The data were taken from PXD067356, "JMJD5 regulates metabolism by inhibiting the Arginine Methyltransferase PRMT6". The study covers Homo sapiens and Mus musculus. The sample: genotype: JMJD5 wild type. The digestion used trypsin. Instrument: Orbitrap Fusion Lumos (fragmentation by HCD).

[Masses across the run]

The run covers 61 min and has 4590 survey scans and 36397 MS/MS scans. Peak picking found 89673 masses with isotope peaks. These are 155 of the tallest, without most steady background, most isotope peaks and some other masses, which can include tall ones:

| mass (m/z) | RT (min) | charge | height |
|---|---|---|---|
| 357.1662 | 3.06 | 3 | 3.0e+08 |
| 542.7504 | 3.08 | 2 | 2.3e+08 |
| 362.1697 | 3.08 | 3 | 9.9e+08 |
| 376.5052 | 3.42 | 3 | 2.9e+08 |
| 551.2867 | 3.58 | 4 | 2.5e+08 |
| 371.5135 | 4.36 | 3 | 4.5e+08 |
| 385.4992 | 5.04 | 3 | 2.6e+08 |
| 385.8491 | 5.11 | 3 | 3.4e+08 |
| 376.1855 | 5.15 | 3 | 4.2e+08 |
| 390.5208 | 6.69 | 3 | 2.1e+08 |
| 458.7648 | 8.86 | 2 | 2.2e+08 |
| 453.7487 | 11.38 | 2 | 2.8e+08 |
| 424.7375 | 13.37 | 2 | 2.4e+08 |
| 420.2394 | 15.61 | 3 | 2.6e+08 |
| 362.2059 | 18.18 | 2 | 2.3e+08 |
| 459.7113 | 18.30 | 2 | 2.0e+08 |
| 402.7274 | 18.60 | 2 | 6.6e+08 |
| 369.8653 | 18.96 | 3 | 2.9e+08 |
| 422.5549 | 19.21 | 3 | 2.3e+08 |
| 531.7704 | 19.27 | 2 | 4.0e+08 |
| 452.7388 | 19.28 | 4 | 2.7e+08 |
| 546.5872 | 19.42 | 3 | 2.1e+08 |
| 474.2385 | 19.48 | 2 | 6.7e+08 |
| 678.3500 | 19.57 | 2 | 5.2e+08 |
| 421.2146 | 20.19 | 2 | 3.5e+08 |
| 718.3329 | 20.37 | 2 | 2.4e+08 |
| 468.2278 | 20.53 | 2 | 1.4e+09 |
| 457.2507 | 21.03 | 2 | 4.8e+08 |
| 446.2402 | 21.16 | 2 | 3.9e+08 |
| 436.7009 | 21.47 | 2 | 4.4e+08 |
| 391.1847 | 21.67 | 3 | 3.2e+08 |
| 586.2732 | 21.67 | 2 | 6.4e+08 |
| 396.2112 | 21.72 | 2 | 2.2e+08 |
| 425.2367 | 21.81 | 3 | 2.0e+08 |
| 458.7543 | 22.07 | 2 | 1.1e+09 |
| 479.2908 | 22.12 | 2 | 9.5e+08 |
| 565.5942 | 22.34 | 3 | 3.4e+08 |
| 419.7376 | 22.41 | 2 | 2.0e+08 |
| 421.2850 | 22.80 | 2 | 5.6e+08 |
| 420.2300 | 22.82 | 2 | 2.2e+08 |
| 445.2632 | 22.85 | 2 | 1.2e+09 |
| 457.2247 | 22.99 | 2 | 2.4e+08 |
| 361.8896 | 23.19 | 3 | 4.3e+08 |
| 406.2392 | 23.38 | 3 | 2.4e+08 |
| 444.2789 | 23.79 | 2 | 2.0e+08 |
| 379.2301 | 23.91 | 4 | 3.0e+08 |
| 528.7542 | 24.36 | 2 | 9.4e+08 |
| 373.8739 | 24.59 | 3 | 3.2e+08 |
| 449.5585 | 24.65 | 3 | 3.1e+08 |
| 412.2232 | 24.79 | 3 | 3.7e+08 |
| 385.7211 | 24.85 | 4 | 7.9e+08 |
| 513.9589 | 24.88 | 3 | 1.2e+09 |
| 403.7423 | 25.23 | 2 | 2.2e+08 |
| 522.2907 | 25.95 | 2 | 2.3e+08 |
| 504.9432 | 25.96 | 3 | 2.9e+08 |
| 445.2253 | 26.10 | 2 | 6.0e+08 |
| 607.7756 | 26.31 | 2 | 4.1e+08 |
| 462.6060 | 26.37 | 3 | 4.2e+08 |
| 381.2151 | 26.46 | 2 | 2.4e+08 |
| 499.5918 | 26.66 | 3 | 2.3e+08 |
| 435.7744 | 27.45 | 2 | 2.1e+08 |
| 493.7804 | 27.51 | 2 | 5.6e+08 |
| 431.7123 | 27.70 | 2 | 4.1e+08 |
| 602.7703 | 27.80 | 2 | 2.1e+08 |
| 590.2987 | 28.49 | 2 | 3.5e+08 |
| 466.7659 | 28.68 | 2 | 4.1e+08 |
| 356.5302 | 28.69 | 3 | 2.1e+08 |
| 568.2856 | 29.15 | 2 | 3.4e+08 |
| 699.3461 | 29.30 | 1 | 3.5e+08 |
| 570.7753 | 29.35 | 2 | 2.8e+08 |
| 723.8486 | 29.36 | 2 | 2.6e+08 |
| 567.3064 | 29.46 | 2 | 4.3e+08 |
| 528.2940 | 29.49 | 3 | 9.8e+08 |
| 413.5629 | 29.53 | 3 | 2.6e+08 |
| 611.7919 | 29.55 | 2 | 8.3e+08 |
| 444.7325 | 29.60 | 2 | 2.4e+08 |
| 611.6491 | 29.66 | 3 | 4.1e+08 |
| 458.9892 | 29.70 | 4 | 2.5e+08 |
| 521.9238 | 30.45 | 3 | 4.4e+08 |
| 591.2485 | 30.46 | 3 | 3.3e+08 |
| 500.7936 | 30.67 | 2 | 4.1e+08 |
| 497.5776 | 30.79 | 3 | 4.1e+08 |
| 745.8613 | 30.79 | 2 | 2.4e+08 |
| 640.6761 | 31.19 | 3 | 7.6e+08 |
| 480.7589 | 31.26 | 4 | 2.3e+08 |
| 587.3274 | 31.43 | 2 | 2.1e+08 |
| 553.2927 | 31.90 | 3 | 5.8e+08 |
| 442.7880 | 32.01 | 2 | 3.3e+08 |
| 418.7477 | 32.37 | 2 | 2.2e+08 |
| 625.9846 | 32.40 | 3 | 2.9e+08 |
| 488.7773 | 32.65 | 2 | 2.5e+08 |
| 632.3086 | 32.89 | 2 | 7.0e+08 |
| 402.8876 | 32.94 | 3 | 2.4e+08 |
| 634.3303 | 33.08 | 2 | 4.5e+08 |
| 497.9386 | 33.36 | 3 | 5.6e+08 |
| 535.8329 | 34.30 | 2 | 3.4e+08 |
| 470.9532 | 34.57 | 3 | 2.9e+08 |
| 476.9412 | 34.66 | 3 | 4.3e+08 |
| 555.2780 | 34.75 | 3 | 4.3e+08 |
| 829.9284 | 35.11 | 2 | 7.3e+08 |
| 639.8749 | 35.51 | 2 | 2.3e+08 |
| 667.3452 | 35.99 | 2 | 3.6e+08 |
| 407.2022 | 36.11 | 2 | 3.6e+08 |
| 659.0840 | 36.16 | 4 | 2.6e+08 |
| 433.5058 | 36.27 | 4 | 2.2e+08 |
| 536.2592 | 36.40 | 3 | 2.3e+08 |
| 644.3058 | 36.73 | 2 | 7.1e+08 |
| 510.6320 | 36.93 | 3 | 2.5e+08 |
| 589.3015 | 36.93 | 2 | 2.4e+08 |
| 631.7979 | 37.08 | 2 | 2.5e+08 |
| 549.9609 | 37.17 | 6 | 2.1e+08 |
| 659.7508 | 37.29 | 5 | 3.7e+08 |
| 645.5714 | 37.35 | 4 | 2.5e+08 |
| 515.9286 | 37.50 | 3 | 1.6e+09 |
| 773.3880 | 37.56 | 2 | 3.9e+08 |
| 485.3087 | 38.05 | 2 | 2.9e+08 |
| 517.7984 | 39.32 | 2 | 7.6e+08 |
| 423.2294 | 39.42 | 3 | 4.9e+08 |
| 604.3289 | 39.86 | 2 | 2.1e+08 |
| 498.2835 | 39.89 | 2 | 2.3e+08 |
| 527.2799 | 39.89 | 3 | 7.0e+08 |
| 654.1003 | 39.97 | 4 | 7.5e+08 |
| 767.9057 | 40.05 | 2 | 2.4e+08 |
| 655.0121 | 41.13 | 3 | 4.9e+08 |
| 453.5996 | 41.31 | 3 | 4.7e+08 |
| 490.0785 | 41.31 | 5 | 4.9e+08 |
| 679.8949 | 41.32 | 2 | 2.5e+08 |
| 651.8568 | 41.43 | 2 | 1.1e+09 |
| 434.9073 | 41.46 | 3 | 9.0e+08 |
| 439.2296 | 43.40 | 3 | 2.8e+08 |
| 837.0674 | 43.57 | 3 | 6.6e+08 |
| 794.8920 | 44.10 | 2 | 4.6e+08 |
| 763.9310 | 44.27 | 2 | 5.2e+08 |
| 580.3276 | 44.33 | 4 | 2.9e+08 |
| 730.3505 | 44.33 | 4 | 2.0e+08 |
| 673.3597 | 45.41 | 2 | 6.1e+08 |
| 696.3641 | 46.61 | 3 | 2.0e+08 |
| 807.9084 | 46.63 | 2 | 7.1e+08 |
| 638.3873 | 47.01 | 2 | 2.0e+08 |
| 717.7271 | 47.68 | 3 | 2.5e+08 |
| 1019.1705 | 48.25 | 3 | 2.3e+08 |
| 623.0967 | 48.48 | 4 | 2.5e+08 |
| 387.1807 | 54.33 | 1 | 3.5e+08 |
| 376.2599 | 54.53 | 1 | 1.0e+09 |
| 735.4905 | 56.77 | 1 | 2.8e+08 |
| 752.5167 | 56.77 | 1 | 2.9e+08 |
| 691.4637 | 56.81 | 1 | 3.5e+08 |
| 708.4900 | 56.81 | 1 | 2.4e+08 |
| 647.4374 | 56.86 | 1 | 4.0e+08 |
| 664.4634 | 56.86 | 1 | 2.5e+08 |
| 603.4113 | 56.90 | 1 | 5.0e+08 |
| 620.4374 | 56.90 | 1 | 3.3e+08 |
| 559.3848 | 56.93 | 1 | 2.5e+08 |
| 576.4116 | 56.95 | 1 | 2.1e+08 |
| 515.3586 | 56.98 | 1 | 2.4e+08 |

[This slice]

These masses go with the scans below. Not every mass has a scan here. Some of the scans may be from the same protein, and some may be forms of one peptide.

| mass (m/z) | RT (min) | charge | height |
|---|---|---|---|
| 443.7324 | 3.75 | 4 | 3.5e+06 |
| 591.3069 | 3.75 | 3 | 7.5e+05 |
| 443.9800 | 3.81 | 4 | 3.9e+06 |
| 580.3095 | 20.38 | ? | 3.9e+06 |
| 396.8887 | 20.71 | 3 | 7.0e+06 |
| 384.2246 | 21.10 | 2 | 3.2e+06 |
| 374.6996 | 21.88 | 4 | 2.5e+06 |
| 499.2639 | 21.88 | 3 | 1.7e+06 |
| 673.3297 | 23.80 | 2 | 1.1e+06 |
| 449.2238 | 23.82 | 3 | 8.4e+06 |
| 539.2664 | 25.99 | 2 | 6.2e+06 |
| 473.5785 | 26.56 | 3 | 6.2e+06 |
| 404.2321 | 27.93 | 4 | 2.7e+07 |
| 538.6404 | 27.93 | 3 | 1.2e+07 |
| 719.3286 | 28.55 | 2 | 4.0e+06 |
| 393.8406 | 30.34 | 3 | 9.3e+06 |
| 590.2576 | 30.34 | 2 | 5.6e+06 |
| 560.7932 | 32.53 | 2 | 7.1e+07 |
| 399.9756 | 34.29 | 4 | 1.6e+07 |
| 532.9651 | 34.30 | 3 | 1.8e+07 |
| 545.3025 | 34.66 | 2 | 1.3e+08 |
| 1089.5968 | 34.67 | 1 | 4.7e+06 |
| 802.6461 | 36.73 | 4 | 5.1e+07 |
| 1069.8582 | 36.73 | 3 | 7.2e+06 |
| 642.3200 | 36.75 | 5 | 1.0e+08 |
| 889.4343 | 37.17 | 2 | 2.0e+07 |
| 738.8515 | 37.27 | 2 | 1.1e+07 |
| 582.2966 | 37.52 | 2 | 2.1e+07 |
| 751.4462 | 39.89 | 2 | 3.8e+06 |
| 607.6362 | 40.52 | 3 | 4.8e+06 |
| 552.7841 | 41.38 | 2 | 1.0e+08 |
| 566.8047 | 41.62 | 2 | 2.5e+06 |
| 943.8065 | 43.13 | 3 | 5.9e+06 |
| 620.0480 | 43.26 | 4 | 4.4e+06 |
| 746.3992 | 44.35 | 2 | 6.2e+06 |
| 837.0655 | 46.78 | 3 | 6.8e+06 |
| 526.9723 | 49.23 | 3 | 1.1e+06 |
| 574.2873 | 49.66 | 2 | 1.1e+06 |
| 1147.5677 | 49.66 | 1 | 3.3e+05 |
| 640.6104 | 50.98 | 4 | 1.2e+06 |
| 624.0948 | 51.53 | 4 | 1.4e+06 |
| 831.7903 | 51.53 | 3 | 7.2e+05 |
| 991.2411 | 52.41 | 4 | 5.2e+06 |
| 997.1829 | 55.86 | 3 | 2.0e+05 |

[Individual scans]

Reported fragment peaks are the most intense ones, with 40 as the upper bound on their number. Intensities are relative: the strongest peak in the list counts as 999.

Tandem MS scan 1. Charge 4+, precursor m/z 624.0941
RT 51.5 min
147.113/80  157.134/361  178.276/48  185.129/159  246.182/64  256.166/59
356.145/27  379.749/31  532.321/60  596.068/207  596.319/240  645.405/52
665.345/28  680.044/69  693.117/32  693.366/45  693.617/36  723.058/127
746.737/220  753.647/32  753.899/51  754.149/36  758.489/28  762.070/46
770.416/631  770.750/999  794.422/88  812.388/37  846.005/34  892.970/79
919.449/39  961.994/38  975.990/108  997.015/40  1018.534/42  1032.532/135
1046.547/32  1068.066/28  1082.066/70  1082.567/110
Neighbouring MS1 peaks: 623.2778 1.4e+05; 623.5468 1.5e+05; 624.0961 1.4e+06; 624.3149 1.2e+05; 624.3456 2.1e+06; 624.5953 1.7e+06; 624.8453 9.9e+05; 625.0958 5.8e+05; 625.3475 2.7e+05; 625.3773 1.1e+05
Hits:
- ALAAEMTDYFSRRLEPLGIIVK: 0.90
Source protein: Activating signal cointegrator 1 complex subunit 3 (ASCC3, Q8N3C0)
Fragment ions:
mz,ion
147.113,y1
157.134,a2
185.129,b2
246.182,y2
256.166,b3
680.044,y17³⁺
723.058,y18³⁺
746.737,y19³⁺
770.416,y20³⁺
770.750,y20³⁺ iso1
846.005,y14²⁺

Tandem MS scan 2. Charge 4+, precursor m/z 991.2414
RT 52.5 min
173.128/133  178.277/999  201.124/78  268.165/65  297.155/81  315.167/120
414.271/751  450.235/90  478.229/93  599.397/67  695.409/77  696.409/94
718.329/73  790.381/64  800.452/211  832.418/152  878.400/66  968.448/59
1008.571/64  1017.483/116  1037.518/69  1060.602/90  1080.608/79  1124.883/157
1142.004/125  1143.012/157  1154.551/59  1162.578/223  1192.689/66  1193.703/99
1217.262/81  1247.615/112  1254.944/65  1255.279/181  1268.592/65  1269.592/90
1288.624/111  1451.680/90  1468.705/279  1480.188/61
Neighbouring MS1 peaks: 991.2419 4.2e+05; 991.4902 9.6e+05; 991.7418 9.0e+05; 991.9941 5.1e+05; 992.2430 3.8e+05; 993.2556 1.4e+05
Hits:
- VTNYIFDSLRGSDPSTHQRPPSEMADFLSDAIPGLK: 0.60
Source protein: TBC1 domain family member 15 (TBC1D15, Q8TC07), if the peptide is right
Fragment ions:
mz,ion
173.128,a2
201.124,b2
268.165,int. IPG
297.155,b3-H2O
315.167,b3
414.271,y4
450.235,a4
478.229,b4
695.409,y7-H2O
800.452,y8
1060.602,y10
1247.615,y23²⁺
1451.680,b26²⁺
1468.705,b13

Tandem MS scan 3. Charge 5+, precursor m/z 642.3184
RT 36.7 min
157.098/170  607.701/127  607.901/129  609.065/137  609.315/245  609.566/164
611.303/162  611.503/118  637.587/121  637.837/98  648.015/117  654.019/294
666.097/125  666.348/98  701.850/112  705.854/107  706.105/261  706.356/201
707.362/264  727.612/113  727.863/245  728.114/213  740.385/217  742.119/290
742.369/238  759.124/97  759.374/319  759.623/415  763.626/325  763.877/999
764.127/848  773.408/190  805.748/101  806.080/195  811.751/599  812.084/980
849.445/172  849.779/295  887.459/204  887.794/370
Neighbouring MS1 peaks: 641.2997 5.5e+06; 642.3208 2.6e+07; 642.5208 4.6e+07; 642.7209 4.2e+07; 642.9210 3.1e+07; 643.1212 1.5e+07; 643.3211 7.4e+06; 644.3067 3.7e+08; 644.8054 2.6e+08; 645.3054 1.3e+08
Hits:
- GVSGSC[+57.0215]NIDVVC[+57.0215]PEGDGRRDIIRAVGAYSK: 0.90
Source protein: Protease 1 (P15636, Achromobacter lyticus), a common contaminant
Fragment ions:
mz,ion
157.098,b2
654.019,y18³⁺
707.362,y19³⁺
740.385,y20³⁺
773.408,y21³⁺
811.751,y22³⁺
812.084,y22³⁺ iso1
849.445,y23³⁺
849.779,y23³⁺ iso1
887.459,y24³⁺
887.794,y24³⁺ iso1

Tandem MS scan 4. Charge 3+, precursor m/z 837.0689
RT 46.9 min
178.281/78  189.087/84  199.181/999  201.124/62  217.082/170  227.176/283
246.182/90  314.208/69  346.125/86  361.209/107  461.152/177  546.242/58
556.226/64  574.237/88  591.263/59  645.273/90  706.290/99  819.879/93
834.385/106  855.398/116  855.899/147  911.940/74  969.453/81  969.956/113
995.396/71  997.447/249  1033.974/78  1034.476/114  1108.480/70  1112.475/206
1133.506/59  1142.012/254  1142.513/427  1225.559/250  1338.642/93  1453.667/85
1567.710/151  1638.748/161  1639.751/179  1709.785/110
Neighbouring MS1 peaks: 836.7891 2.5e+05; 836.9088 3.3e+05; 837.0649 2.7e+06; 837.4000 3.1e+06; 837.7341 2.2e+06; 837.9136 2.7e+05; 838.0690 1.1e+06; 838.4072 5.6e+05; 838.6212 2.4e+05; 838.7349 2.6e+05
Hits: unknown

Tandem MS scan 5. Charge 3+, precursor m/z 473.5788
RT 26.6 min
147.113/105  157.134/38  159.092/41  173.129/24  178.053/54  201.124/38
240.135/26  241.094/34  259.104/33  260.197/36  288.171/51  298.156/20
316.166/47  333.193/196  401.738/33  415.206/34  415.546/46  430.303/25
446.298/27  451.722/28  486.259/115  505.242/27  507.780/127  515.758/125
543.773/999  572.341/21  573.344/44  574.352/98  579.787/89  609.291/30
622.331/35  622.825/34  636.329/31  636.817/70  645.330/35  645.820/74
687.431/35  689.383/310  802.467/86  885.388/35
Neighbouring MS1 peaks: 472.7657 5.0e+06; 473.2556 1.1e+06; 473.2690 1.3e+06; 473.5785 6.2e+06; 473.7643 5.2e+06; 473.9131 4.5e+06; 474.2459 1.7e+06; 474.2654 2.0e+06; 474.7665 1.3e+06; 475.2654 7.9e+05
Hits:
- ALVRERMDDWK: 0.90
Source protein: Activating signal cointegrator 1 complex subunit 3 (ASCC3, Q8N3C0)
Fragment ions:
mz,ion
147.113,y1
157.134,a2
159.092,Imm-W
316.166,y2-NH3
333.193,y2
486.259,b8²⁺
543.773,b9²⁺
609.291,y9-NH3²⁺
636.817,b10²⁺

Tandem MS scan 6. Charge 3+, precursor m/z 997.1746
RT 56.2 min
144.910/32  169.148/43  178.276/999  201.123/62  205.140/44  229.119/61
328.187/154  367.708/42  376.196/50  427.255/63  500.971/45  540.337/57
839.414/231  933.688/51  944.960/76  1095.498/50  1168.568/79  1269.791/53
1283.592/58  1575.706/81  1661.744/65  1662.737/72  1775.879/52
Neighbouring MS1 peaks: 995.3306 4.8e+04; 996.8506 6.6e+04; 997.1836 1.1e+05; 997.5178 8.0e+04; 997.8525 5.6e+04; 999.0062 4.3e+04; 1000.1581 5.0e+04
Hits: not identified

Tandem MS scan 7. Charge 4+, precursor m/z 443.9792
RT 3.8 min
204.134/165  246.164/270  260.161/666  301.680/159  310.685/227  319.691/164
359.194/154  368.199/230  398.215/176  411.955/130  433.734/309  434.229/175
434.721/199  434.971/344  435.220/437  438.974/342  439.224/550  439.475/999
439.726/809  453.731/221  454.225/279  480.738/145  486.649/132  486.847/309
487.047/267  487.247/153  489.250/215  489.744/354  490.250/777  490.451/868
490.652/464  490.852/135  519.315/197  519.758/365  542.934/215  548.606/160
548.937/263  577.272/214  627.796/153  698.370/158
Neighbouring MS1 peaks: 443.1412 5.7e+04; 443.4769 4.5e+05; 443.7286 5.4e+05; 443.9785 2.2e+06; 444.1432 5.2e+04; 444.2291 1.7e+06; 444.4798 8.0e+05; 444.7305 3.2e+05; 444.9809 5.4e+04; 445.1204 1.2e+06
Hits:
- RKPHTN[+0.9840]GDAPSHRNGK: 0.99
Source protein: TBC1 domain family member 15 (TBC1D15, Q8TC07)
Fragment ions:
mz,ion
204.134,y2
260.161,b4²⁺
301.680,b5-H2O²⁺
310.685,b5²⁺
359.194,b6-H2O²⁺
368.199,b6²⁺
398.215,y7²⁺
433.734,y8²⁺
439.475,parent-H2O⁴⁺
439.726,parent-NH3⁴⁺
454.225,b8²⁺
480.738,b9-H2O²⁺
489.744,b9²⁺
519.315,b4
519.758,y10²⁺
542.934,b15³⁺
577.272,y11²⁺
627.796,y12²⁺
698.370,y6

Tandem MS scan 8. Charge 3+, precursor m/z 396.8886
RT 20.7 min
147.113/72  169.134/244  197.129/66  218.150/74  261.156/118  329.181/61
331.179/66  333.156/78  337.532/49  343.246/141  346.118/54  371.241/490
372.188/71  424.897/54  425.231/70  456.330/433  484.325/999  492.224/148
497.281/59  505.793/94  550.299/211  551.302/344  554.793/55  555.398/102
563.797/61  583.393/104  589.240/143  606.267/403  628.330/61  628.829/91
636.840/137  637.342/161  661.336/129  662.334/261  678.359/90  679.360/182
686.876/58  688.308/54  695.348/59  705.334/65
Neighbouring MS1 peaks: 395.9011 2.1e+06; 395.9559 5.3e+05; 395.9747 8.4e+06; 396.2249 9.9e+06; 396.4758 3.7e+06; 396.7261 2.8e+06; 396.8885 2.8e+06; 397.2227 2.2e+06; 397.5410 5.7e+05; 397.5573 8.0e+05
Hits:
- RTLLVNCQNK: 0.99
Source protein: TBC1 domain family member 15 (TBC1D15, Q8TC07)
Fragment ions:
mz,ion
147.113,y1
261.156,y2
343.246,a3
346.118,int. NCQ
371.241,b3
372.188,y3-NH3
456.330,a4
484.325,b4
492.224,y4
555.398,a5
583.393,b5
589.240,y5-NH3
606.267,y5
688.308,y6-NH3
705.334,y6

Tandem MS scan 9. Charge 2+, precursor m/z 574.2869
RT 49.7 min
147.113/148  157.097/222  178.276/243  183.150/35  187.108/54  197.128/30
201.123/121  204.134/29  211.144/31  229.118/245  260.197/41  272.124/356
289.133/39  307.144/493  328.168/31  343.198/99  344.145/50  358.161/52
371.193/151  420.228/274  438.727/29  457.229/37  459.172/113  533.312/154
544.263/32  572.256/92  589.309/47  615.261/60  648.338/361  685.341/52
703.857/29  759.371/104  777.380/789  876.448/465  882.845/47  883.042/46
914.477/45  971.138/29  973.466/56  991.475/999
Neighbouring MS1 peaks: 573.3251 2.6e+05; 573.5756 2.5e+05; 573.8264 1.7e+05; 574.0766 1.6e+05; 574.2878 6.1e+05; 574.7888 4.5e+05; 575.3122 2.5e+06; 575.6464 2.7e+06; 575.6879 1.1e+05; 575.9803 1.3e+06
Hits:
- [+43.0058]-IDVEDILC[+57.0215]K: 0.85
Source protein: TBC1 domain family member 15 (TBC1D15, Q8TC07)
Fragment ions:
mz,ion
147.113,y1
157.097,b1
201.123,int. VE-CO
229.118,int. VE
272.124,b2
289.133,y2-H2O
307.144,y2
343.198,a3
344.145,int. DVE
358.161,int. EDI
371.193,b3
420.228,y3
438.727,y7²⁺
457.229,int. VEDI
459.172,int. DVED
533.312,y4
615.261,b5
648.338,y5
759.371,y6-H2O
777.380,y6
876.448,y7
973.466,y8-H2O
991.475,y8

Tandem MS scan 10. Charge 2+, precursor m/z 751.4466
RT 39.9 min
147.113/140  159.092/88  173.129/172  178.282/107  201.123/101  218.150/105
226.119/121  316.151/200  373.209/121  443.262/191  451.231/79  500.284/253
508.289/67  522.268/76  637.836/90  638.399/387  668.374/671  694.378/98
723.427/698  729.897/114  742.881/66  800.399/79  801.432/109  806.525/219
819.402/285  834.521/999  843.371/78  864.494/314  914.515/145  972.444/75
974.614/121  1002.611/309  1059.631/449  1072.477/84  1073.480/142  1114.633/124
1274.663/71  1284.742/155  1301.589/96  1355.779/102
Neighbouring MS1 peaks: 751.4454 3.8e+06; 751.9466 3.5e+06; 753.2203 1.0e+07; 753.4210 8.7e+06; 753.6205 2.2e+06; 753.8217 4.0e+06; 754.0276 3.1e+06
Hits:
- [+42.0106]-AAARLLPVPAGPQAK: 0.90
Source protein: a variant or close relative of Zinc finger protein 250 (ZNF250, P15622)
Fragment ions:
mz,ion
147.113,y1
201.123,y2-NH3
218.150,y2
226.119,int. PQ
443.262,y4
451.231,int. PAGPQ
500.284,y5
508.289,b5-NH3
522.268,int. PAGPQA
638.399,b6
668.374,y7
806.525,a8
834.521,b8
864.494,y9
974.614,a10
1002.611,b10
1059.631,b11
1284.742,b13
1355.779,b14

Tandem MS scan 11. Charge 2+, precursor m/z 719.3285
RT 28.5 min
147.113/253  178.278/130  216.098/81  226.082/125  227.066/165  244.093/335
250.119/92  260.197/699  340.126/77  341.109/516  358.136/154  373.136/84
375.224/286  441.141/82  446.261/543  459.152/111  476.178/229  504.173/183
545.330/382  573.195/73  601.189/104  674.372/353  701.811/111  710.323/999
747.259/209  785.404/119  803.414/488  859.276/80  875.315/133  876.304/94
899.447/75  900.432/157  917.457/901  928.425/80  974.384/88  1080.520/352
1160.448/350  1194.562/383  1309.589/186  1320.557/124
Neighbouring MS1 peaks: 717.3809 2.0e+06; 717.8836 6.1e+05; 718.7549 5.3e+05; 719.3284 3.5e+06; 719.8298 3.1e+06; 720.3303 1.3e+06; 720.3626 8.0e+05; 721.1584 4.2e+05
Hits:
- QDNYNEEVADLK: 0.99
Source protein: Activating signal cointegrator 1 complex subunit 3 (ASCC3, Q8N3C0)
Fragment ions:
mz,ion
147.113,y1
216.098,a2
226.082,b2-H2O
227.066,b2-NH3
244.093,b2
260.197,y2
340.126,b3-H2O
341.109,b3-NH3
358.136,b3
373.136,int. NEE
375.224,y3
446.261,y4
504.173,b4-NH3
545.330,y5
674.372,y6
710.323,parent-H2O²⁺
747.259,b6-NH3
785.404,y7-H2O
803.414,y7
875.315,b7-H2O
876.304,b7-NH3
899.447,y8-H2O
900.432,y8-NH3
917.457,y8
974.384,b8-H2O
1080.520,y9
1160.448,b10-H2O
1194.562,y10
1309.589,y11

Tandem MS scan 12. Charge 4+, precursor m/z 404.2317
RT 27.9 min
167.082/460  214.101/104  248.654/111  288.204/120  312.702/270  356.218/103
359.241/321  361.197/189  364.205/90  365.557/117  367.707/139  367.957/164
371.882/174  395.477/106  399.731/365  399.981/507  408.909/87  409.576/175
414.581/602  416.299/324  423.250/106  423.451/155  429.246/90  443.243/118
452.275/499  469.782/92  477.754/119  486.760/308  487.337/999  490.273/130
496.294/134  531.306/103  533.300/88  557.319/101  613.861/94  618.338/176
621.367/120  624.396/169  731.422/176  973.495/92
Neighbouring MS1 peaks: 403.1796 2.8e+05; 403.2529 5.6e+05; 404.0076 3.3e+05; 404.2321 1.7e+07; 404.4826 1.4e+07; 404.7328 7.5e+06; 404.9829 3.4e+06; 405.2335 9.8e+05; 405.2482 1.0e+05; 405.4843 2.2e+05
Hits:
- QMIFRGGLSHALRK: 0.99
Source protein: TBC1 domain family member 15 (TBC1D15, Q8TC07)
Fragment ions:
mz,ion
312.702,y5²⁺
356.218,y6²⁺
361.197,int. FRG
365.557,y10³⁺
399.731,parent-H2O⁴⁺
399.981,parent-NH3⁴⁺
414.581,y11³⁺
416.299,y3
443.243,b8-H2O²⁺
452.275,y12³⁺
469.782,y9²⁺
486.760,b9-H2O²⁺
487.337,y4
621.367,y11²⁺
624.396,y5
973.495,b9-NH3

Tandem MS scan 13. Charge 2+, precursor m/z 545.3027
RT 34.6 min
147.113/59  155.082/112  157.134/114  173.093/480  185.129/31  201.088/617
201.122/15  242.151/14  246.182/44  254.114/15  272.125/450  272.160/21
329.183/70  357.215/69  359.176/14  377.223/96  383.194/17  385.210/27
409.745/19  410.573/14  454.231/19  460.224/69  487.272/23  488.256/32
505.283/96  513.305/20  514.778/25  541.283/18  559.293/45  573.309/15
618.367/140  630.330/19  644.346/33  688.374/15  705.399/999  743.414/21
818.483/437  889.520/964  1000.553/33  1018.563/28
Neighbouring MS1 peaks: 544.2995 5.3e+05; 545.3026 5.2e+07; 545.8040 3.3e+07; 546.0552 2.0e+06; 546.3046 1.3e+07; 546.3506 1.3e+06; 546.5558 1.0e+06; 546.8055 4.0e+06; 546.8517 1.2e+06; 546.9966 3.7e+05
Hits:
- AEAISLQMVK: 0.99
Source protein: TBC1 domain family member 15 (TBC1D15, Q8TC07)
Fragment ions:
mz,ion
147.113,y1
157.134,int. AI-CO
173.093,a2
185.129,int. AI
201.088,b2
201.122,int. IS
242.151,int. LQ
246.182,y2
254.114,b3-H2O
272.125,b3
272.160,int. AIS
329.183,int. SLQ
357.215,a4
359.176,int. QMV
377.223,y3
385.210,b4
409.745,y7²⁺
454.231,b5-H2O
460.224,int. SLQM
487.272,y4-H2O
488.256,y4-NH3
505.283,y4
618.367,y5
688.374,y6-NH3
705.399,y6
818.483,y7
889.520,y8
1000.553,y9-H2O
1018.563,y9

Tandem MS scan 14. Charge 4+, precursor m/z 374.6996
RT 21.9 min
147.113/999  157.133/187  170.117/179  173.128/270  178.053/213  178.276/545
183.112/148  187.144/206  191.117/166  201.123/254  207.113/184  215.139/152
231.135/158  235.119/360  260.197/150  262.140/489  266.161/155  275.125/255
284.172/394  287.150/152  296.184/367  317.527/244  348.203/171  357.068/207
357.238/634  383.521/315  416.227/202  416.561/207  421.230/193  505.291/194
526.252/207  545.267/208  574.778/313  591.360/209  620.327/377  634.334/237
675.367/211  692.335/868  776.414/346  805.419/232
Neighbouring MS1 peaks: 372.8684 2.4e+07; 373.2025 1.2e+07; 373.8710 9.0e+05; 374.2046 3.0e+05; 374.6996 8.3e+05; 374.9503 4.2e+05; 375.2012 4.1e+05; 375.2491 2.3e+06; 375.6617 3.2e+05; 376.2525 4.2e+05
Hits:
- AFRVSSDLAQHHK: 0.90
Source protein: Zinc finger protein 250 (ZNF250, P15622)
Fragment ions:
mz,ion
147.113,y1
191.117,a2
266.161,y2-H2O
284.172,y2
421.230,y3
620.327,y5

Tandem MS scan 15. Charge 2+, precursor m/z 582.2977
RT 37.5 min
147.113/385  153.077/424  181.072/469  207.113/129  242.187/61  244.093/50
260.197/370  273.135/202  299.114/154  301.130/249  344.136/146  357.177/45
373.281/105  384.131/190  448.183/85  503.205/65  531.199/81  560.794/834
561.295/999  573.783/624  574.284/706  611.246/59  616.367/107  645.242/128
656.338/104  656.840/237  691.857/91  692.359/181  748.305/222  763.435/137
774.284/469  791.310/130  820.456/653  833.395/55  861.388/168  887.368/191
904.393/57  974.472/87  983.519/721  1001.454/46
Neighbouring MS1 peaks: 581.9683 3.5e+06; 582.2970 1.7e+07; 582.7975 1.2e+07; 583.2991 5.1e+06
Hits:
- [+43.0058]-HYGFNEILK: 0.90
Source protein: TBC1 domain family member 15 (TBC1D15, Q8TC07)
Fragment ions:
mz,ion
147.113,y1
153.077,a1
181.072,b1
242.187,y2-H2O
244.093,int. NE
260.197,y2
344.136,b2
357.177,int. NEI
373.281,y3
448.183,int. GFNE
573.783,parent-NH3²⁺
574.284,parent-NH3²⁺ iso1
616.367,y5
645.242,b5-NH3
763.435,y6
774.284,b6-NH3
791.310,b6
820.456,y7
887.368,b7-NH3
904.393,b7
983.519,y8

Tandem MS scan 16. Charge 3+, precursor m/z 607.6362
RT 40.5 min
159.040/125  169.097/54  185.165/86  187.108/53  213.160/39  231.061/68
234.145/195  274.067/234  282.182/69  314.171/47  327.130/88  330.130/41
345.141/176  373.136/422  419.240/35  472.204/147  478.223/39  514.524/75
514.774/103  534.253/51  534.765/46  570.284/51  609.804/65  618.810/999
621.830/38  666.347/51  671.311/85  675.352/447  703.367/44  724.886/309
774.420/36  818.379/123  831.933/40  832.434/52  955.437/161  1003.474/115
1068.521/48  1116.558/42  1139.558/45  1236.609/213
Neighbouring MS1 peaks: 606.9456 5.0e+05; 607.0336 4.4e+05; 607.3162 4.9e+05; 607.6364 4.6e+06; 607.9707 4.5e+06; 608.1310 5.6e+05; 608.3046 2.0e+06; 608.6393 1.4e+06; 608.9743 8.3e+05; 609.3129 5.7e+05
Hits:
- [+43.0058]-DDVVLPALHFHQGDSK: 0.90
Source protein: TBC1 domain family member 15 (TBC1D15, Q8TC07)
Fragment ions:
mz,ion
159.040,b1
169.097,int. PA
185.165,int. VL-CO
213.160,int. VL
234.145,y2
274.067,b2
282.182,int. LPA
314.171,int. DVV
345.141,a3
373.136,b3
419.240,int. PALH
472.204,b4
478.223,y8²⁺
534.253,y5
534.765,y9²⁺
570.284,y10²⁺
609.804,y11-H2O²⁺
618.810,y11²⁺
666.347,y12-H2O²⁺
671.311,y6
675.352,y12²⁺
703.367,int. PALHFH
724.886,y13²⁺
774.420,y14²⁺
818.379,y7
831.933,y15²⁺
832.434,y15²⁺ iso1
955.437,y8
1068.521,y9
1139.558,y10
1236.609,y11

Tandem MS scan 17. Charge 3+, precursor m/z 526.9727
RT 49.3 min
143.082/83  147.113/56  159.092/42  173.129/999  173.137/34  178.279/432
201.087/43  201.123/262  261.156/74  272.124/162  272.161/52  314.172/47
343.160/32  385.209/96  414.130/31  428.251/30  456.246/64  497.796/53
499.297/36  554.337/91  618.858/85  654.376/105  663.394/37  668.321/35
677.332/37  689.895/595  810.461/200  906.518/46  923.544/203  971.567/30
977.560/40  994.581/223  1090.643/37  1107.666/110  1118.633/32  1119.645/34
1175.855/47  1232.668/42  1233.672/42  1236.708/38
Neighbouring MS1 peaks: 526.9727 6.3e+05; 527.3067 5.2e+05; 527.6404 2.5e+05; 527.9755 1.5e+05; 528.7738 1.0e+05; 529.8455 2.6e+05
Hits:
- TVAAELAIFRVFNK: 0.99
Source protein: Activating signal cointegrator 1 complex subunit 3 (ASCC3, Q8N3C0)
Fragment ions:
mz,ion
143.082,int. AA
147.113,y1
173.129,a2
201.087,int. AE
201.123,b2
261.156,y2
272.124,int. AAE
272.161,b3
314.172,int. AEL
385.209,int. AAEL
497.796,y8²⁺
554.337,y9²⁺
618.858,y10²⁺
654.376,y11²⁺
663.394,y5
689.895,y12²⁺
810.461,y6
906.518,y7-NH3
923.544,y7
977.560,y8-NH3
994.581,y8
1090.643,y9-NH3
1107.666,y9
1236.708,y10

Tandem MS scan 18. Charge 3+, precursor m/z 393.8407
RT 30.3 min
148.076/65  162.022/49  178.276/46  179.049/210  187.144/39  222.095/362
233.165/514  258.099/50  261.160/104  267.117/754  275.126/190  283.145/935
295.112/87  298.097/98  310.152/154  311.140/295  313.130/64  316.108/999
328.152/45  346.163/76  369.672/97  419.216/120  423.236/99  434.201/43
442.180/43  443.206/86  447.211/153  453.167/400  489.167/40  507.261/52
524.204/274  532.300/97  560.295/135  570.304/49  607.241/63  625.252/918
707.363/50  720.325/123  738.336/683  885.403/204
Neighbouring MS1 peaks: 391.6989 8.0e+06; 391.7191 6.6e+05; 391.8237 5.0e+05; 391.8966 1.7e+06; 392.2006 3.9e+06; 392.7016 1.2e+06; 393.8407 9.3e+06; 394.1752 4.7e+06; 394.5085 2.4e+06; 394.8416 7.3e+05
Hits:
- MYFLTAHHC[+57.0215]: 0.99
Source protein: Protease 1 (P15636, Achromobacter lyticus), a common contaminant
Fragment ions:
mz,ion
179.049,y1
233.165,int. FL-CO
261.160,int. FL
267.117,a2
275.126,int. HH
283.145,int. YF-CO
295.112,b2
298.097,y2-H2O
310.152,int. TAH
311.140,int. YF
313.130,y5²⁺
316.108,y2
346.163,int. AHH
369.672,y6²⁺
423.236,int. LTAH
434.201,y7-H2O²⁺
442.180,b3
443.206,y7²⁺
447.211,int. TAHH
453.167,y3
524.204,y4
607.241,y5-H2O
625.252,y5
720.325,y6-H2O
738.336,y6
885.403,y7

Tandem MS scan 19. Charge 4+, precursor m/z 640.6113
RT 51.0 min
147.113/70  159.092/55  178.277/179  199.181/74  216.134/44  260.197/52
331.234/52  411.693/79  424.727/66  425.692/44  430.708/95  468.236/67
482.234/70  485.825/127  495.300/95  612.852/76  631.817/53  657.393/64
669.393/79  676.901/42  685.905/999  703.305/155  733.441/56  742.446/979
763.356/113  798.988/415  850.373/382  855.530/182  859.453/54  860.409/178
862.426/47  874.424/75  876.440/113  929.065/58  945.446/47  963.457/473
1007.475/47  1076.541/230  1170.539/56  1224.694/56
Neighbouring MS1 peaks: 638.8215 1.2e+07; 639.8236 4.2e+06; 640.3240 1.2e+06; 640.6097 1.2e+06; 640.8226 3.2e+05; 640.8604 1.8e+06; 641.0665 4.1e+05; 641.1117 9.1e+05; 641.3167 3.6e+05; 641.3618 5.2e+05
Hits:
- SKDEGWFLILGEVDKRELIALK: 0.99
Source protein: Activating signal cointegrator 1 complex subunit 3 (ASCC3, Q8N3C0)
Fragment ions:
mz,ion
147.113,y1
159.092,Imm-W
216.134,b2
260.197,y2
331.234,y3
425.692,b7²⁺
482.234,b8²⁺
485.825,y8²⁺
495.300,y13³⁺
657.393,y11²⁺
676.901,y12-H2O²⁺
685.905,y12²⁺
703.305,b6
733.441,y13-H2O²⁺
742.446,y13²⁺
798.988,y14²⁺
850.373,b7
855.530,y15²⁺
929.065,y16²⁺
945.446,b8-H2O
963.457,b8
1076.541,b9

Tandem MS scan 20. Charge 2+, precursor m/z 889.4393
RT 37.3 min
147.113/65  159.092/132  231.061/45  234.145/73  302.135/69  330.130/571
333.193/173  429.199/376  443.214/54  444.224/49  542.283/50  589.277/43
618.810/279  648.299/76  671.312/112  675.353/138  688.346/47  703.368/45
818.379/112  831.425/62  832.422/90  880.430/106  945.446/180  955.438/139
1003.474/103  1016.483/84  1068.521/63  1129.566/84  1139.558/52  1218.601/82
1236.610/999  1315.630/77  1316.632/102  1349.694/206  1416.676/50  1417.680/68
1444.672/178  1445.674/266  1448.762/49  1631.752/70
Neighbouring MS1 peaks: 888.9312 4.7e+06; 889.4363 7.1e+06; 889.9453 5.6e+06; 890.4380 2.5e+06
Compared with scan 16, this peptide measures about 43.02 Da lighter. The peaks in common include scan 16's y6, y7, y8, y9, y10, y11, y11²⁺ and y12²⁺.
Hits:
- DDVVLPALHFHQGDSK: 0.90
Source protein: TBC1 domain family member 15 (TBC1D15, Q8TC07)
Fragment ions:
mz,ion
147.113,y1
231.061,b2
234.145,y2
302.135,a3
330.130,b3
429.199,b4
542.283,b5
618.810,y11²⁺
671.312,y6
675.353,y12²⁺
703.368,int. PALHFH
818.379,y7
955.438,y8
1068.521,y9
1139.558,y10
1218.601,y11-H2O
1236.610,y11
1349.694,y12
1448.762,y13

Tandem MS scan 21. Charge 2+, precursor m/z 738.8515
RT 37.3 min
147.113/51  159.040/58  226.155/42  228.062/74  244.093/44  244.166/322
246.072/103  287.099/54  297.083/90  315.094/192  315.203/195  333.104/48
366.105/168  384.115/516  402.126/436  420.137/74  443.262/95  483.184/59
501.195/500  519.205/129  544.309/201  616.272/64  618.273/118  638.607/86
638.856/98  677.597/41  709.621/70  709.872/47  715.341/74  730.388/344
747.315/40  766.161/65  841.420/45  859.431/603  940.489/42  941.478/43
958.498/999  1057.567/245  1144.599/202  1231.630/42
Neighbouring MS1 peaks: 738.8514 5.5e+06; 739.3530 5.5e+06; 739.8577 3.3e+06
Hits:
- [+43.0058]-DSSSVVEWTQAPK: 0.90
Source protein: TBC1 domain family member 15 (TBC1D15, Q8TC07)
Fragment ions:
mz,ion
147.113,y1
159.040,b1
226.155,y2-H2O
228.062,b2-H2O
244.166,y2
246.072,b2
315.094,b3-H2O
315.203,y3
333.104,b3
402.126,b4-H2O
420.137,b4
443.262,y4
501.195,b5-H2O
519.205,b5
544.309,y5
618.273,b6
730.388,y6
747.315,b7
841.420,y7-H2O
859.431,y7
940.489,y8-H2O
941.478,y8-NH3
958.498,y8
1057.567,y9
1144.599,y10
1231.630,y11

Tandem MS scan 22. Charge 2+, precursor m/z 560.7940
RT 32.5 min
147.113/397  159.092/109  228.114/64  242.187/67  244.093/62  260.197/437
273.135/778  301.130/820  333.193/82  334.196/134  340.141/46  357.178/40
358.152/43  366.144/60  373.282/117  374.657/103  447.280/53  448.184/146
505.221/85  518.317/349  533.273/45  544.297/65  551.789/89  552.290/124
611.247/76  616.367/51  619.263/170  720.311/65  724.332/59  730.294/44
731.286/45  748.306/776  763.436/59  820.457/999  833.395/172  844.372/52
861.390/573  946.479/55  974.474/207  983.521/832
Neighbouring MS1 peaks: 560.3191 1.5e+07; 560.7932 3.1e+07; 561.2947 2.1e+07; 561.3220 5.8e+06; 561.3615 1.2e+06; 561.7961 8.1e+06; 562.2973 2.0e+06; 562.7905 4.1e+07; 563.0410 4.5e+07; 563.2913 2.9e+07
Relative to scan 15, this peptide measures about 43.01 Da lighter. The peaks in common include that scan's y1, y2, y3, y5, y6, y7 and y8. Moved by the same mass: that scan's b2 to 301.130, b6 to 748.306, b7 to 861.390.
Hits:
- HYGFNEILK: 0.99
Source protein: TBC1 domain family member 15 (TBC1D15, Q8TC07)
Fragment ions:
mz,ion
147.113,y1
242.187,y2-H2O
244.093,int. NE
260.197,y2
273.135,a2
301.130,b2
340.141,b3-H2O
357.178,int. NEI
358.152,b3
366.144,b6-NH3²⁺
373.282,y3
374.657,b6²⁺
448.184,int. GFNE
505.221,b4
551.789,parent-H2O²⁺
616.367,y5
619.263,b5
720.311,a6
730.294,b6-H2O
731.286,b6-NH3
748.306,b6
763.436,y6
820.457,y7
833.395,a7
844.372,b7-NH3
861.390,b7
946.479,a8
974.474,b8
983.521,y8

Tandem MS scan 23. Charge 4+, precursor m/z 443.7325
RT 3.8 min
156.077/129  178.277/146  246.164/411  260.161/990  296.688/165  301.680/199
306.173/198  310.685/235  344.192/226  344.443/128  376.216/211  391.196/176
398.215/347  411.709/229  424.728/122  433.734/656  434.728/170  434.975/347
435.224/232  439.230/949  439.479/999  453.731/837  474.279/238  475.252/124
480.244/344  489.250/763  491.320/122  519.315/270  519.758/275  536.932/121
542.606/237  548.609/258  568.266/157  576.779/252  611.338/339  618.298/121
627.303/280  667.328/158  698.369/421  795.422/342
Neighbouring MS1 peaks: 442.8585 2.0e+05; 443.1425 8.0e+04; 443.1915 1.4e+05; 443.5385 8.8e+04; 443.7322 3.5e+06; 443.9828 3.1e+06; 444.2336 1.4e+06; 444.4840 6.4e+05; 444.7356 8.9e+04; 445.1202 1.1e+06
Relative to scan 7, the neutral mass is about 0.99 Da lighter. Shared peaks include that scan's b4, b4²⁺, b5²⁺, y6, y7²⁺, y8²⁺ and y10²⁺. Moved by the same mass, divided by the ion's charge: that scan's b8²⁺ to 453.731, b9²⁺ to 489.250, b15³⁺ to 542.606, y11²⁺ to 576.779, y12²⁺ to 627.303.
Hits:
- RKPHTNGDAPSHRNGK: 0.99
Source protein: TBC1 domain family member 15 (TBC1D15, Q8TC07)
Fragment ions:
mz,ion
260.161,b4²⁺
301.680,b5-H2O²⁺
306.173,y5²⁺
310.685,b5²⁺
398.215,y7²⁺
424.728,y8-H2O²⁺
433.734,y8²⁺
439.230,parent-H2O⁴⁺
439.479,parent-NH3⁴⁺
453.731,b8²⁺
474.279,y4
480.244,b9-H2O²⁺
489.250,b9²⁺
491.320,a4
519.315,b4
519.758,y10²⁺
542.606,b15³⁺
568.266,y11-NH3²⁺
576.779,y11²⁺
611.338,y5
618.298,y12-H2O²⁺
627.303,y12²⁺
698.369,y6
795.422,y7

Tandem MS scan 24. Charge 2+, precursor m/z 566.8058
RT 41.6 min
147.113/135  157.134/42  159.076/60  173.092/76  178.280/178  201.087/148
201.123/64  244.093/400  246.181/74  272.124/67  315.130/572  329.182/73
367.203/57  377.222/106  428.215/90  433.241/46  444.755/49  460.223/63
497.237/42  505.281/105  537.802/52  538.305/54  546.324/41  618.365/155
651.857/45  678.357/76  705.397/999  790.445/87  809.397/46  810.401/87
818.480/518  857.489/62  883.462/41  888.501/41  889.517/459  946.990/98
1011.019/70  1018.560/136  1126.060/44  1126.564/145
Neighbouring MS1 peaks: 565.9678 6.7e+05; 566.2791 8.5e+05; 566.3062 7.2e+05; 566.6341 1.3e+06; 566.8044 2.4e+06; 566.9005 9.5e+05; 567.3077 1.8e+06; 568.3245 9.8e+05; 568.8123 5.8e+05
Compared with scan 13, the neutral mass is about 43.01 Da heavier. Recurring here: that scan's y2, y3, y4, y5, y6, y7, y8 and y9. Moved by the same mass: scan 13's b2 to 244.093, b3 to 315.130, b4 to 428.215.
Hits:
- [+43.0058]-AEAISLQMVK: 0.90
Source protein: TBC1 domain family member 15 (TBC1D15, Q8TC07)
Fragment ions:
mz,ion
147.113,y1
173.092,int. EA-CO
201.087,int. EA
201.123,int. IS
244.093,b2
246.181,y2
315.130,b3
329.182,int. SLQ
377.222,y3
428.215,b4
460.223,int. SLQM
497.237,b5-H2O
505.281,y4
618.365,y5
705.397,y6
818.480,y7
889.517,y8
1018.560,y9

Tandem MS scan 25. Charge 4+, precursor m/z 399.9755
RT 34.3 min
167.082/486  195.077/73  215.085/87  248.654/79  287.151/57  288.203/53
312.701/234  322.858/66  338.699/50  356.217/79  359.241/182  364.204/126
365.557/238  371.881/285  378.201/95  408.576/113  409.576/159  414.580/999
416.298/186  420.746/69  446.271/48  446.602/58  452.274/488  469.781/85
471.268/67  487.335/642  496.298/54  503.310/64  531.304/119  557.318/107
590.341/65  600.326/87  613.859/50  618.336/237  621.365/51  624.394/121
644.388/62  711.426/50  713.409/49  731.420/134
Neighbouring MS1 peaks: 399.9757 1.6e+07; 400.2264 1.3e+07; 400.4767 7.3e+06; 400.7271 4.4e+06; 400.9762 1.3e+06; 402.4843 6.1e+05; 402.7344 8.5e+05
Against scan 12, the neutral mass is about 17.02 Da lighter. Shared peaks include that scan's y5, y5²⁺, y6²⁺, y9²⁺, y10³⁺, y11²⁺, y11³⁺ and y12³⁺.
Hits:
- [-17.0265]-QMIFRGGLSHALRK: 0.99
Source protein: TBC1 domain family member 15 (TBC1D15, Q8TC07)
Fragment ions:
mz,ion
215.085,a2
312.701,y5²⁺
356.217,y6²⁺
365.557,y10³⁺
414.580,y11³⁺
416.298,y3
452.274,y12³⁺
469.781,y9²⁺
487.335,y4
621.365,y11²⁺
624.394,y5
711.426,y6

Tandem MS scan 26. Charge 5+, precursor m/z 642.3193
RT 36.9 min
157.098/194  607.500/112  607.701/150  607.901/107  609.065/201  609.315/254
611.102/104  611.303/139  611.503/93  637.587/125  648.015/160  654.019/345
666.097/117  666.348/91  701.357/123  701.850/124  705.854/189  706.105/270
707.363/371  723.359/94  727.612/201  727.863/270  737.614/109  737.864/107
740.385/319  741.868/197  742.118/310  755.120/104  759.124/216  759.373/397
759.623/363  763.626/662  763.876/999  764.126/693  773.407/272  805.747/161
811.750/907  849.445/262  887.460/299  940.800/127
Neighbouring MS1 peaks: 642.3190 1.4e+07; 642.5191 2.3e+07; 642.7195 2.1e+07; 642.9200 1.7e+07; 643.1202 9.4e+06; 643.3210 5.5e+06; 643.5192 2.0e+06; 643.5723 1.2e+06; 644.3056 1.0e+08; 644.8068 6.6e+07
The same precursor as scan 3 and at about the same time. Recurring here: that scan's b2, y18³⁺, y19³⁺, y20³⁺, y21³⁺, y22³⁺, y23³⁺ and y24³⁺.
Hits:
- GVSGSC[+57.0215]NIDVVC[+57.0215]PEGDGRRDIIRAVGAYSK: 0.90
Source protein: Protease 1 (P15636, Achromobacter lyticus), a common contaminant
Fragment ions:
mz,ion
157.098,b2
611.102,y28⁵⁺
611.303,y28⁵⁺ iso1
611.503,y28⁵⁺ iso2
654.019,y18³⁺
707.363,y19³⁺
740.385,y20³⁺
773.407,y21³⁺
811.750,y22³⁺
849.445,y23³⁺
887.460,y24³⁺
940.800,y25³⁺

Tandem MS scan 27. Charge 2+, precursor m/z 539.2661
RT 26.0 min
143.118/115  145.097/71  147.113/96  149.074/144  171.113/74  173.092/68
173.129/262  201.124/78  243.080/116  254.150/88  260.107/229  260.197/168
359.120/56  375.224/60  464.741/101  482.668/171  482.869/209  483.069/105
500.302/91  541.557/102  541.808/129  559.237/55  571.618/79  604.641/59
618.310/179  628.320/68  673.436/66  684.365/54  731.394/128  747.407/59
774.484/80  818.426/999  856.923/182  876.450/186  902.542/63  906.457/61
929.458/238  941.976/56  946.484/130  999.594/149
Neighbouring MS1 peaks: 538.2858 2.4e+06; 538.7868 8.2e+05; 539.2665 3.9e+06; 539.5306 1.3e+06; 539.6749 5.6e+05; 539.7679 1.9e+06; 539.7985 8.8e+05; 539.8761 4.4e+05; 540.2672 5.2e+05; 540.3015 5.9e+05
Hits:
- MQSINEDLK: 0.99
Source protein: Activating signal cointegrator 1 complex subunit 3 (ASCC3, Q8N3C0)
Fragment ions:
mz,ion
147.113,y1
173.129,int. SI-CO
201.124,int. SI
243.080,b2-NH3
260.107,b2
260.197,y2
359.120,int. NED
375.224,y3
464.741,y8-H2O²⁺
618.310,y5
731.394,y6
818.426,y7
929.458,y8-NH3
946.484,y8

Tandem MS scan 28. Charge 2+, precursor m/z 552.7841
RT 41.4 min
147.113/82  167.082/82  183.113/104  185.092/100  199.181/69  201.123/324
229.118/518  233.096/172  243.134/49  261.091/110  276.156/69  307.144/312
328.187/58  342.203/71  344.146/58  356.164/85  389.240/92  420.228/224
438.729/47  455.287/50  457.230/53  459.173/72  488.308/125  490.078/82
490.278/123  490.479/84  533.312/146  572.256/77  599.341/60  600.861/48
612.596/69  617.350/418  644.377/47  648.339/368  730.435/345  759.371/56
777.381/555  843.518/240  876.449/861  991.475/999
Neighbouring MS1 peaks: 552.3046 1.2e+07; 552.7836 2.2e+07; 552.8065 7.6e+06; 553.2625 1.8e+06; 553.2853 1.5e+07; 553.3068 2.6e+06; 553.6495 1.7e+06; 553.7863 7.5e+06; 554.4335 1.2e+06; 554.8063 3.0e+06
Against scan 9, the neutral mass is about 43.01 Da lighter. The peaks in common include scan 9's y2, y3, y4, y5, y6, y7, y7²⁺ and y8. Shifted by that mass: scan 9's b2 to 229.118, b3 to 328.187, b5 to 572.256.
Hits:
- IDVEDILC[+57.0215]K: 0.99
Source protein: TBC1 domain family member 15 (TBC1D15, Q8TC07)
Fragment ions:
mz,ion
147.113,y1
201.123,a2
229.118,b2
307.144,y2
328.187,b3
342.203,int. DIL
344.146,int. DVE
420.228,y3
438.729,y7²⁺
457.230,b4
459.173,int. DVED
533.312,y4
572.256,b5
648.339,y5
759.371,y6-H2O
777.381,y6
876.449,y7
991.475,y8
Likely co-fragmented peptide: EMLIEVIEK, 2+, precursor 552.30. Ions: b2 261.091, y2 276.156, y3 389.240, y4 488.308, y5 617.350, y6 730.435, y7 843.518

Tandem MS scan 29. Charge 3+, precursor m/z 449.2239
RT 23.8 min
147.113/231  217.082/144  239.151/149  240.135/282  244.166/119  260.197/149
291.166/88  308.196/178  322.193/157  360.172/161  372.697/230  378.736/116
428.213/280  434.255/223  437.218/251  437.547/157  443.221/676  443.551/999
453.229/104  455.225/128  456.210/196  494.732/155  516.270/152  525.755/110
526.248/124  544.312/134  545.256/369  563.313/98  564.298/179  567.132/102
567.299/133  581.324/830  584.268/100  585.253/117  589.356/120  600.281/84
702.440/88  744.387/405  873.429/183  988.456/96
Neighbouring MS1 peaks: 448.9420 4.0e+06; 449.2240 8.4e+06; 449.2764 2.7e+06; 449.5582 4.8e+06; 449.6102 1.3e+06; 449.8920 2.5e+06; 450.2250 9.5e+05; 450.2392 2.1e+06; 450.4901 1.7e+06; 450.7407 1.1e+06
Hits:
- QKTDEYFRMK: 0.99
Source protein: TBC1 domain family member 15 (TBC1D15, Q8TC07)
Fragment ions:
mz,ion
147.113,y1
217.082,int. TD
239.151,b2-H2O
240.135,b2-NH3
291.166,y4²⁺
372.697,y5²⁺
428.213,y6-H2O²⁺
434.255,y3
437.218,y6²⁺
443.221,parent-H2O³⁺
443.551,parent-NH3³⁺
455.225,b4-H2O
456.210,b4-NH3
494.732,y7²⁺
525.755,b8-H2O²⁺
526.248,b8-NH3²⁺
545.256,y8²⁺
563.313,y4-H2O
564.298,y4-NH3
581.324,y4
584.268,b5-H2O
585.253,b5-NH3
600.281,b9²⁺
744.387,y5
873.429,y6
988.456,y7

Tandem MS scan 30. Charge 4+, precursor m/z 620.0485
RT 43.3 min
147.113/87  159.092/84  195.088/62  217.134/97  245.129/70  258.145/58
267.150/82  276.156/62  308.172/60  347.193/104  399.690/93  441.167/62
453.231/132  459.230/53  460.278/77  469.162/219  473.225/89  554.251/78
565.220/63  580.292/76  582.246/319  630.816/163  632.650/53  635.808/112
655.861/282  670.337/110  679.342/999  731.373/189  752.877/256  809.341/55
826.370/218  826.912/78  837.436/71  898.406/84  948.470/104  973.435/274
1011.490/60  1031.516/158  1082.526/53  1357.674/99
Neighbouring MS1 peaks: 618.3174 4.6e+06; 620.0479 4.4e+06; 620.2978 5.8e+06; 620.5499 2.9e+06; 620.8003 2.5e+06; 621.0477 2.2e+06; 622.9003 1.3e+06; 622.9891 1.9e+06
Hits:
- NC[+57.0215]GHIPFFFPTQGHDYVLAEK: 0.99
Source protein: Activating signal cointegrator 1 complex subunit 3 (ASCC3, Q8N3C0)
Fragment ions:
mz,ion
147.113,y1
195.088,int. GH
217.134,int. PF-CO
245.129,int. PF
258.145,y2-H2O
276.156,y2
308.172,int. GHI
347.193,y3
441.167,a4
453.231,y12³⁺
460.278,y4
469.162,b4
554.251,a5
565.220,b5-NH3
580.292,y10²⁺
582.246,b5
630.816,y11²⁺
632.650,y16³⁺
679.342,y12²⁺
752.877,y13²⁺
809.341,b7-NH3
826.370,b7
837.436,y7
948.470,y16²⁺
973.435,b8
1031.516,y9
1357.674,y12

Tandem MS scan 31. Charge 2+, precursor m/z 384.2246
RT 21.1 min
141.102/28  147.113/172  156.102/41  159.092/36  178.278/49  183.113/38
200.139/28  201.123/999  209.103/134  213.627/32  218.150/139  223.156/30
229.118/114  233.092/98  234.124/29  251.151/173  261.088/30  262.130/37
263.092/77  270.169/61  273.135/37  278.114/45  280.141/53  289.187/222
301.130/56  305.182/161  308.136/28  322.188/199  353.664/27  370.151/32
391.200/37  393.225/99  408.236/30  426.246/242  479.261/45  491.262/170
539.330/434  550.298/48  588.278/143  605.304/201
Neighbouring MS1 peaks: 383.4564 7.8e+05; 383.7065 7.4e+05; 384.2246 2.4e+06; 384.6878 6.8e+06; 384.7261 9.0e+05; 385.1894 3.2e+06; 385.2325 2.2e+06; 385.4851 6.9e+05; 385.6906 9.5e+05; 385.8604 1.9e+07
Hits:
- DILHAAK: 0.99
Source protein: Activating signal cointegrator 1 complex subunit 3 (ASCC3, Q8N3C0)
Fragment ions:
mz,ion
147.113,y1
200.139,y2-H2O
201.123,a2
209.103,int. HA
213.627,y4²⁺
218.150,y2
223.156,int. LH-CO
229.118,b2
251.151,int. LH
270.169,y5²⁺
280.141,int. HAA
289.187,y3
322.188,int. LHA
393.225,int. LHAA
408.236,y4-H2O
426.246,y4
479.261,b4
539.330,y5
550.298,b5

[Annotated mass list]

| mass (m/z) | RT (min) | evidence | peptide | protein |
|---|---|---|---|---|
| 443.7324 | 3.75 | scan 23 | RKPHTNGDAPSHRNGK | TBC1D15 |
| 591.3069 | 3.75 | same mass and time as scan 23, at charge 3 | RKPHTNGDAPSHRNGK | TBC1D15 |
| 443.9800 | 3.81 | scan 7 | RKPHTN[+0.9840]GDAPSHRNGK | TBC1D15 |
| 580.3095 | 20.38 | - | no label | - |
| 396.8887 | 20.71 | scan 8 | RTLLVNCQNK | TBC1D15 |
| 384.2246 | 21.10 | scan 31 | DILHAAK | ASCC3 |
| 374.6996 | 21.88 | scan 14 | AFRVSSDLAQHHK | ZNF250 |
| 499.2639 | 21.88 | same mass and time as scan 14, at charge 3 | AFRVSSDLAQHHK | ZNF250 |
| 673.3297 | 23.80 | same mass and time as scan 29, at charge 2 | QKTDEYFRMK | TBC1D15 |
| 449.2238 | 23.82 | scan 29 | QKTDEYFRMK | TBC1D15 |
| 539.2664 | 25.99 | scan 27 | MQSINEDLK | ASCC3 |
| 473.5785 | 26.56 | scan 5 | ALVRERMDDWK | ASCC3 |
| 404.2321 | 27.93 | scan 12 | QMIFRGGLSHALRK | TBC1D15 |
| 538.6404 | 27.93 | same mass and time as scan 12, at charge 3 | QMIFRGGLSHALRK | TBC1D15 |
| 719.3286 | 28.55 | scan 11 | QDNYNEEVADLK | ASCC3 |
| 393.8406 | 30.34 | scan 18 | MYFLTAHHC[+57.0215] | Protease 1 (P15636) of Achromobacter lyticus, a contaminant |
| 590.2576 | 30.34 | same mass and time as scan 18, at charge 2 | MYFLTAHHC[+57.0215] | Protease 1 (P15636) of Achromobacter lyticus, a contaminant |
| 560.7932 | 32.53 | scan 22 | HYGFNEILK | TBC1D15 |
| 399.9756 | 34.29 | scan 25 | [-17.0265]-QMIFRGGLSHALRK | TBC1D15 |
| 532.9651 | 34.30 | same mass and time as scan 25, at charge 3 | [-17.0265]-QMIFRGGLSHALRK | TBC1D15 |
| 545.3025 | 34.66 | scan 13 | AEAISLQMVK | TBC1D15 |
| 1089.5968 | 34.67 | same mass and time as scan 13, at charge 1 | AEAISLQMVK | TBC1D15 |
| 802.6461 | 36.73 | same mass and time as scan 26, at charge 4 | GVSGSC[+57.0215]NIDVVC[+57.0215]PEGDGRRDIIRAVGAYSK | Protease 1 (P15636) of Achromobacter lyticus, a contaminant |
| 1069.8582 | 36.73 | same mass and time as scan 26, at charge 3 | GVSGSC[+57.0215]NIDVVC[+57.0215]PEGDGRRDIIRAVGAYSK | Protease 1 (P15636) of Achromobacter lyticus, a contaminant |
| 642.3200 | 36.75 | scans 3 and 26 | GVSGSC[+57.0215]NIDVVC[+57.0215]PEGDGRRDIIRAVGAYSK | Protease 1 (P15636) of Achromobacter lyticus, a contaminant |
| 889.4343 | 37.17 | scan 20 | DDVVLPALHFHQGDSK | TBC1D15 |
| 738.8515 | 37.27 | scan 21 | [+43.0058]-DSSSVVEWTQAPK | TBC1D15 |
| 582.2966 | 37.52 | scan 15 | [+43.0058]-HYGFNEILK | TBC1D15 |
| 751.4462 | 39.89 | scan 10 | [+42.0106]-AAARLLPVPAGPQAK | a variant or close relative of ZNF250 |
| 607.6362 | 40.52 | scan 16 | [+43.0058]-DDVVLPALHFHQGDSK | TBC1D15 |
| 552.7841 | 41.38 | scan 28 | IDVEDILC[+57.0215]K | TBC1D15 |
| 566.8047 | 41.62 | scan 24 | [+43.0058]-AEAISLQMVK | TBC1D15 |
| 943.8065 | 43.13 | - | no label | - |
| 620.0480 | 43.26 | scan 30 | NC[+57.0215]GHIPFFFPTQGHDYVLAEK | ASCC3 |
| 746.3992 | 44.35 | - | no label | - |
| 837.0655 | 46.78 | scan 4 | no label | - |
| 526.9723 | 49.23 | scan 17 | TVAAELAIFRVFNK | ASCC3 |
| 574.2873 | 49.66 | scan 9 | [+43.0058]-IDVEDILC[+57.0215]K | TBC1D15 |
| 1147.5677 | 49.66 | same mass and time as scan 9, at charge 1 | [+43.0058]-IDVEDILC[+57.0215]K | TBC1D15 |
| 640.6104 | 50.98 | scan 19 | SKDEGWFLILGEVDKRELIALK | ASCC3 |
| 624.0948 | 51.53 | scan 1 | ALAAEMTDYFSRRLEPLGIIVK | ASCC3 |
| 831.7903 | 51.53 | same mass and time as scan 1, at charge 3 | ALAAEMTDYFSRRLEPLGIIVK | ASCC3 |
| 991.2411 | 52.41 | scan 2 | VTNYIFDSLRGSDPSTHQRPPSEMADFLSDAIPGLK (uncertain) | TBC1D15, if the peptide is right |
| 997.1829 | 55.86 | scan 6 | no label | - |

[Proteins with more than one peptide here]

- Scans 1, 5, 11, 17, 19, 27, 30 and 31: 8 peptides of Activating signal cointegrator 1 complex subunit 3 (ASCC3, Q8N3C0). These scans cover residues 19-30, 63-78, 541-562, 741-761, 1356-1369, 1383-1393 and 2110-2131 of its 2202 residues.
- Scans 3, 18 and 26: 2 peptides of Protease 1 (P15636, Achromobacter lyticus), a common contaminant. These scans cover residues 206-235 and 255-263 of its 653 residues.
- Scans 7, 8, 9, 12, 13, 15, 16, 20, 21, 22, 23, 24, 25, 28 and 29: 9 peptides of TBC1 domain family member 15 (TBC1D15, Q8TC07). These scans cover residues 69-81, 108-123, 156-171, 191-200, 340-353, 378-387, 581-589 and 598-616 of its 691 residues. Scan 2 may belong here too.
- Scans 10 and 14: 2 peptides of Zinc finger protein 250 (ZNF250, P15622) or of its close relatives.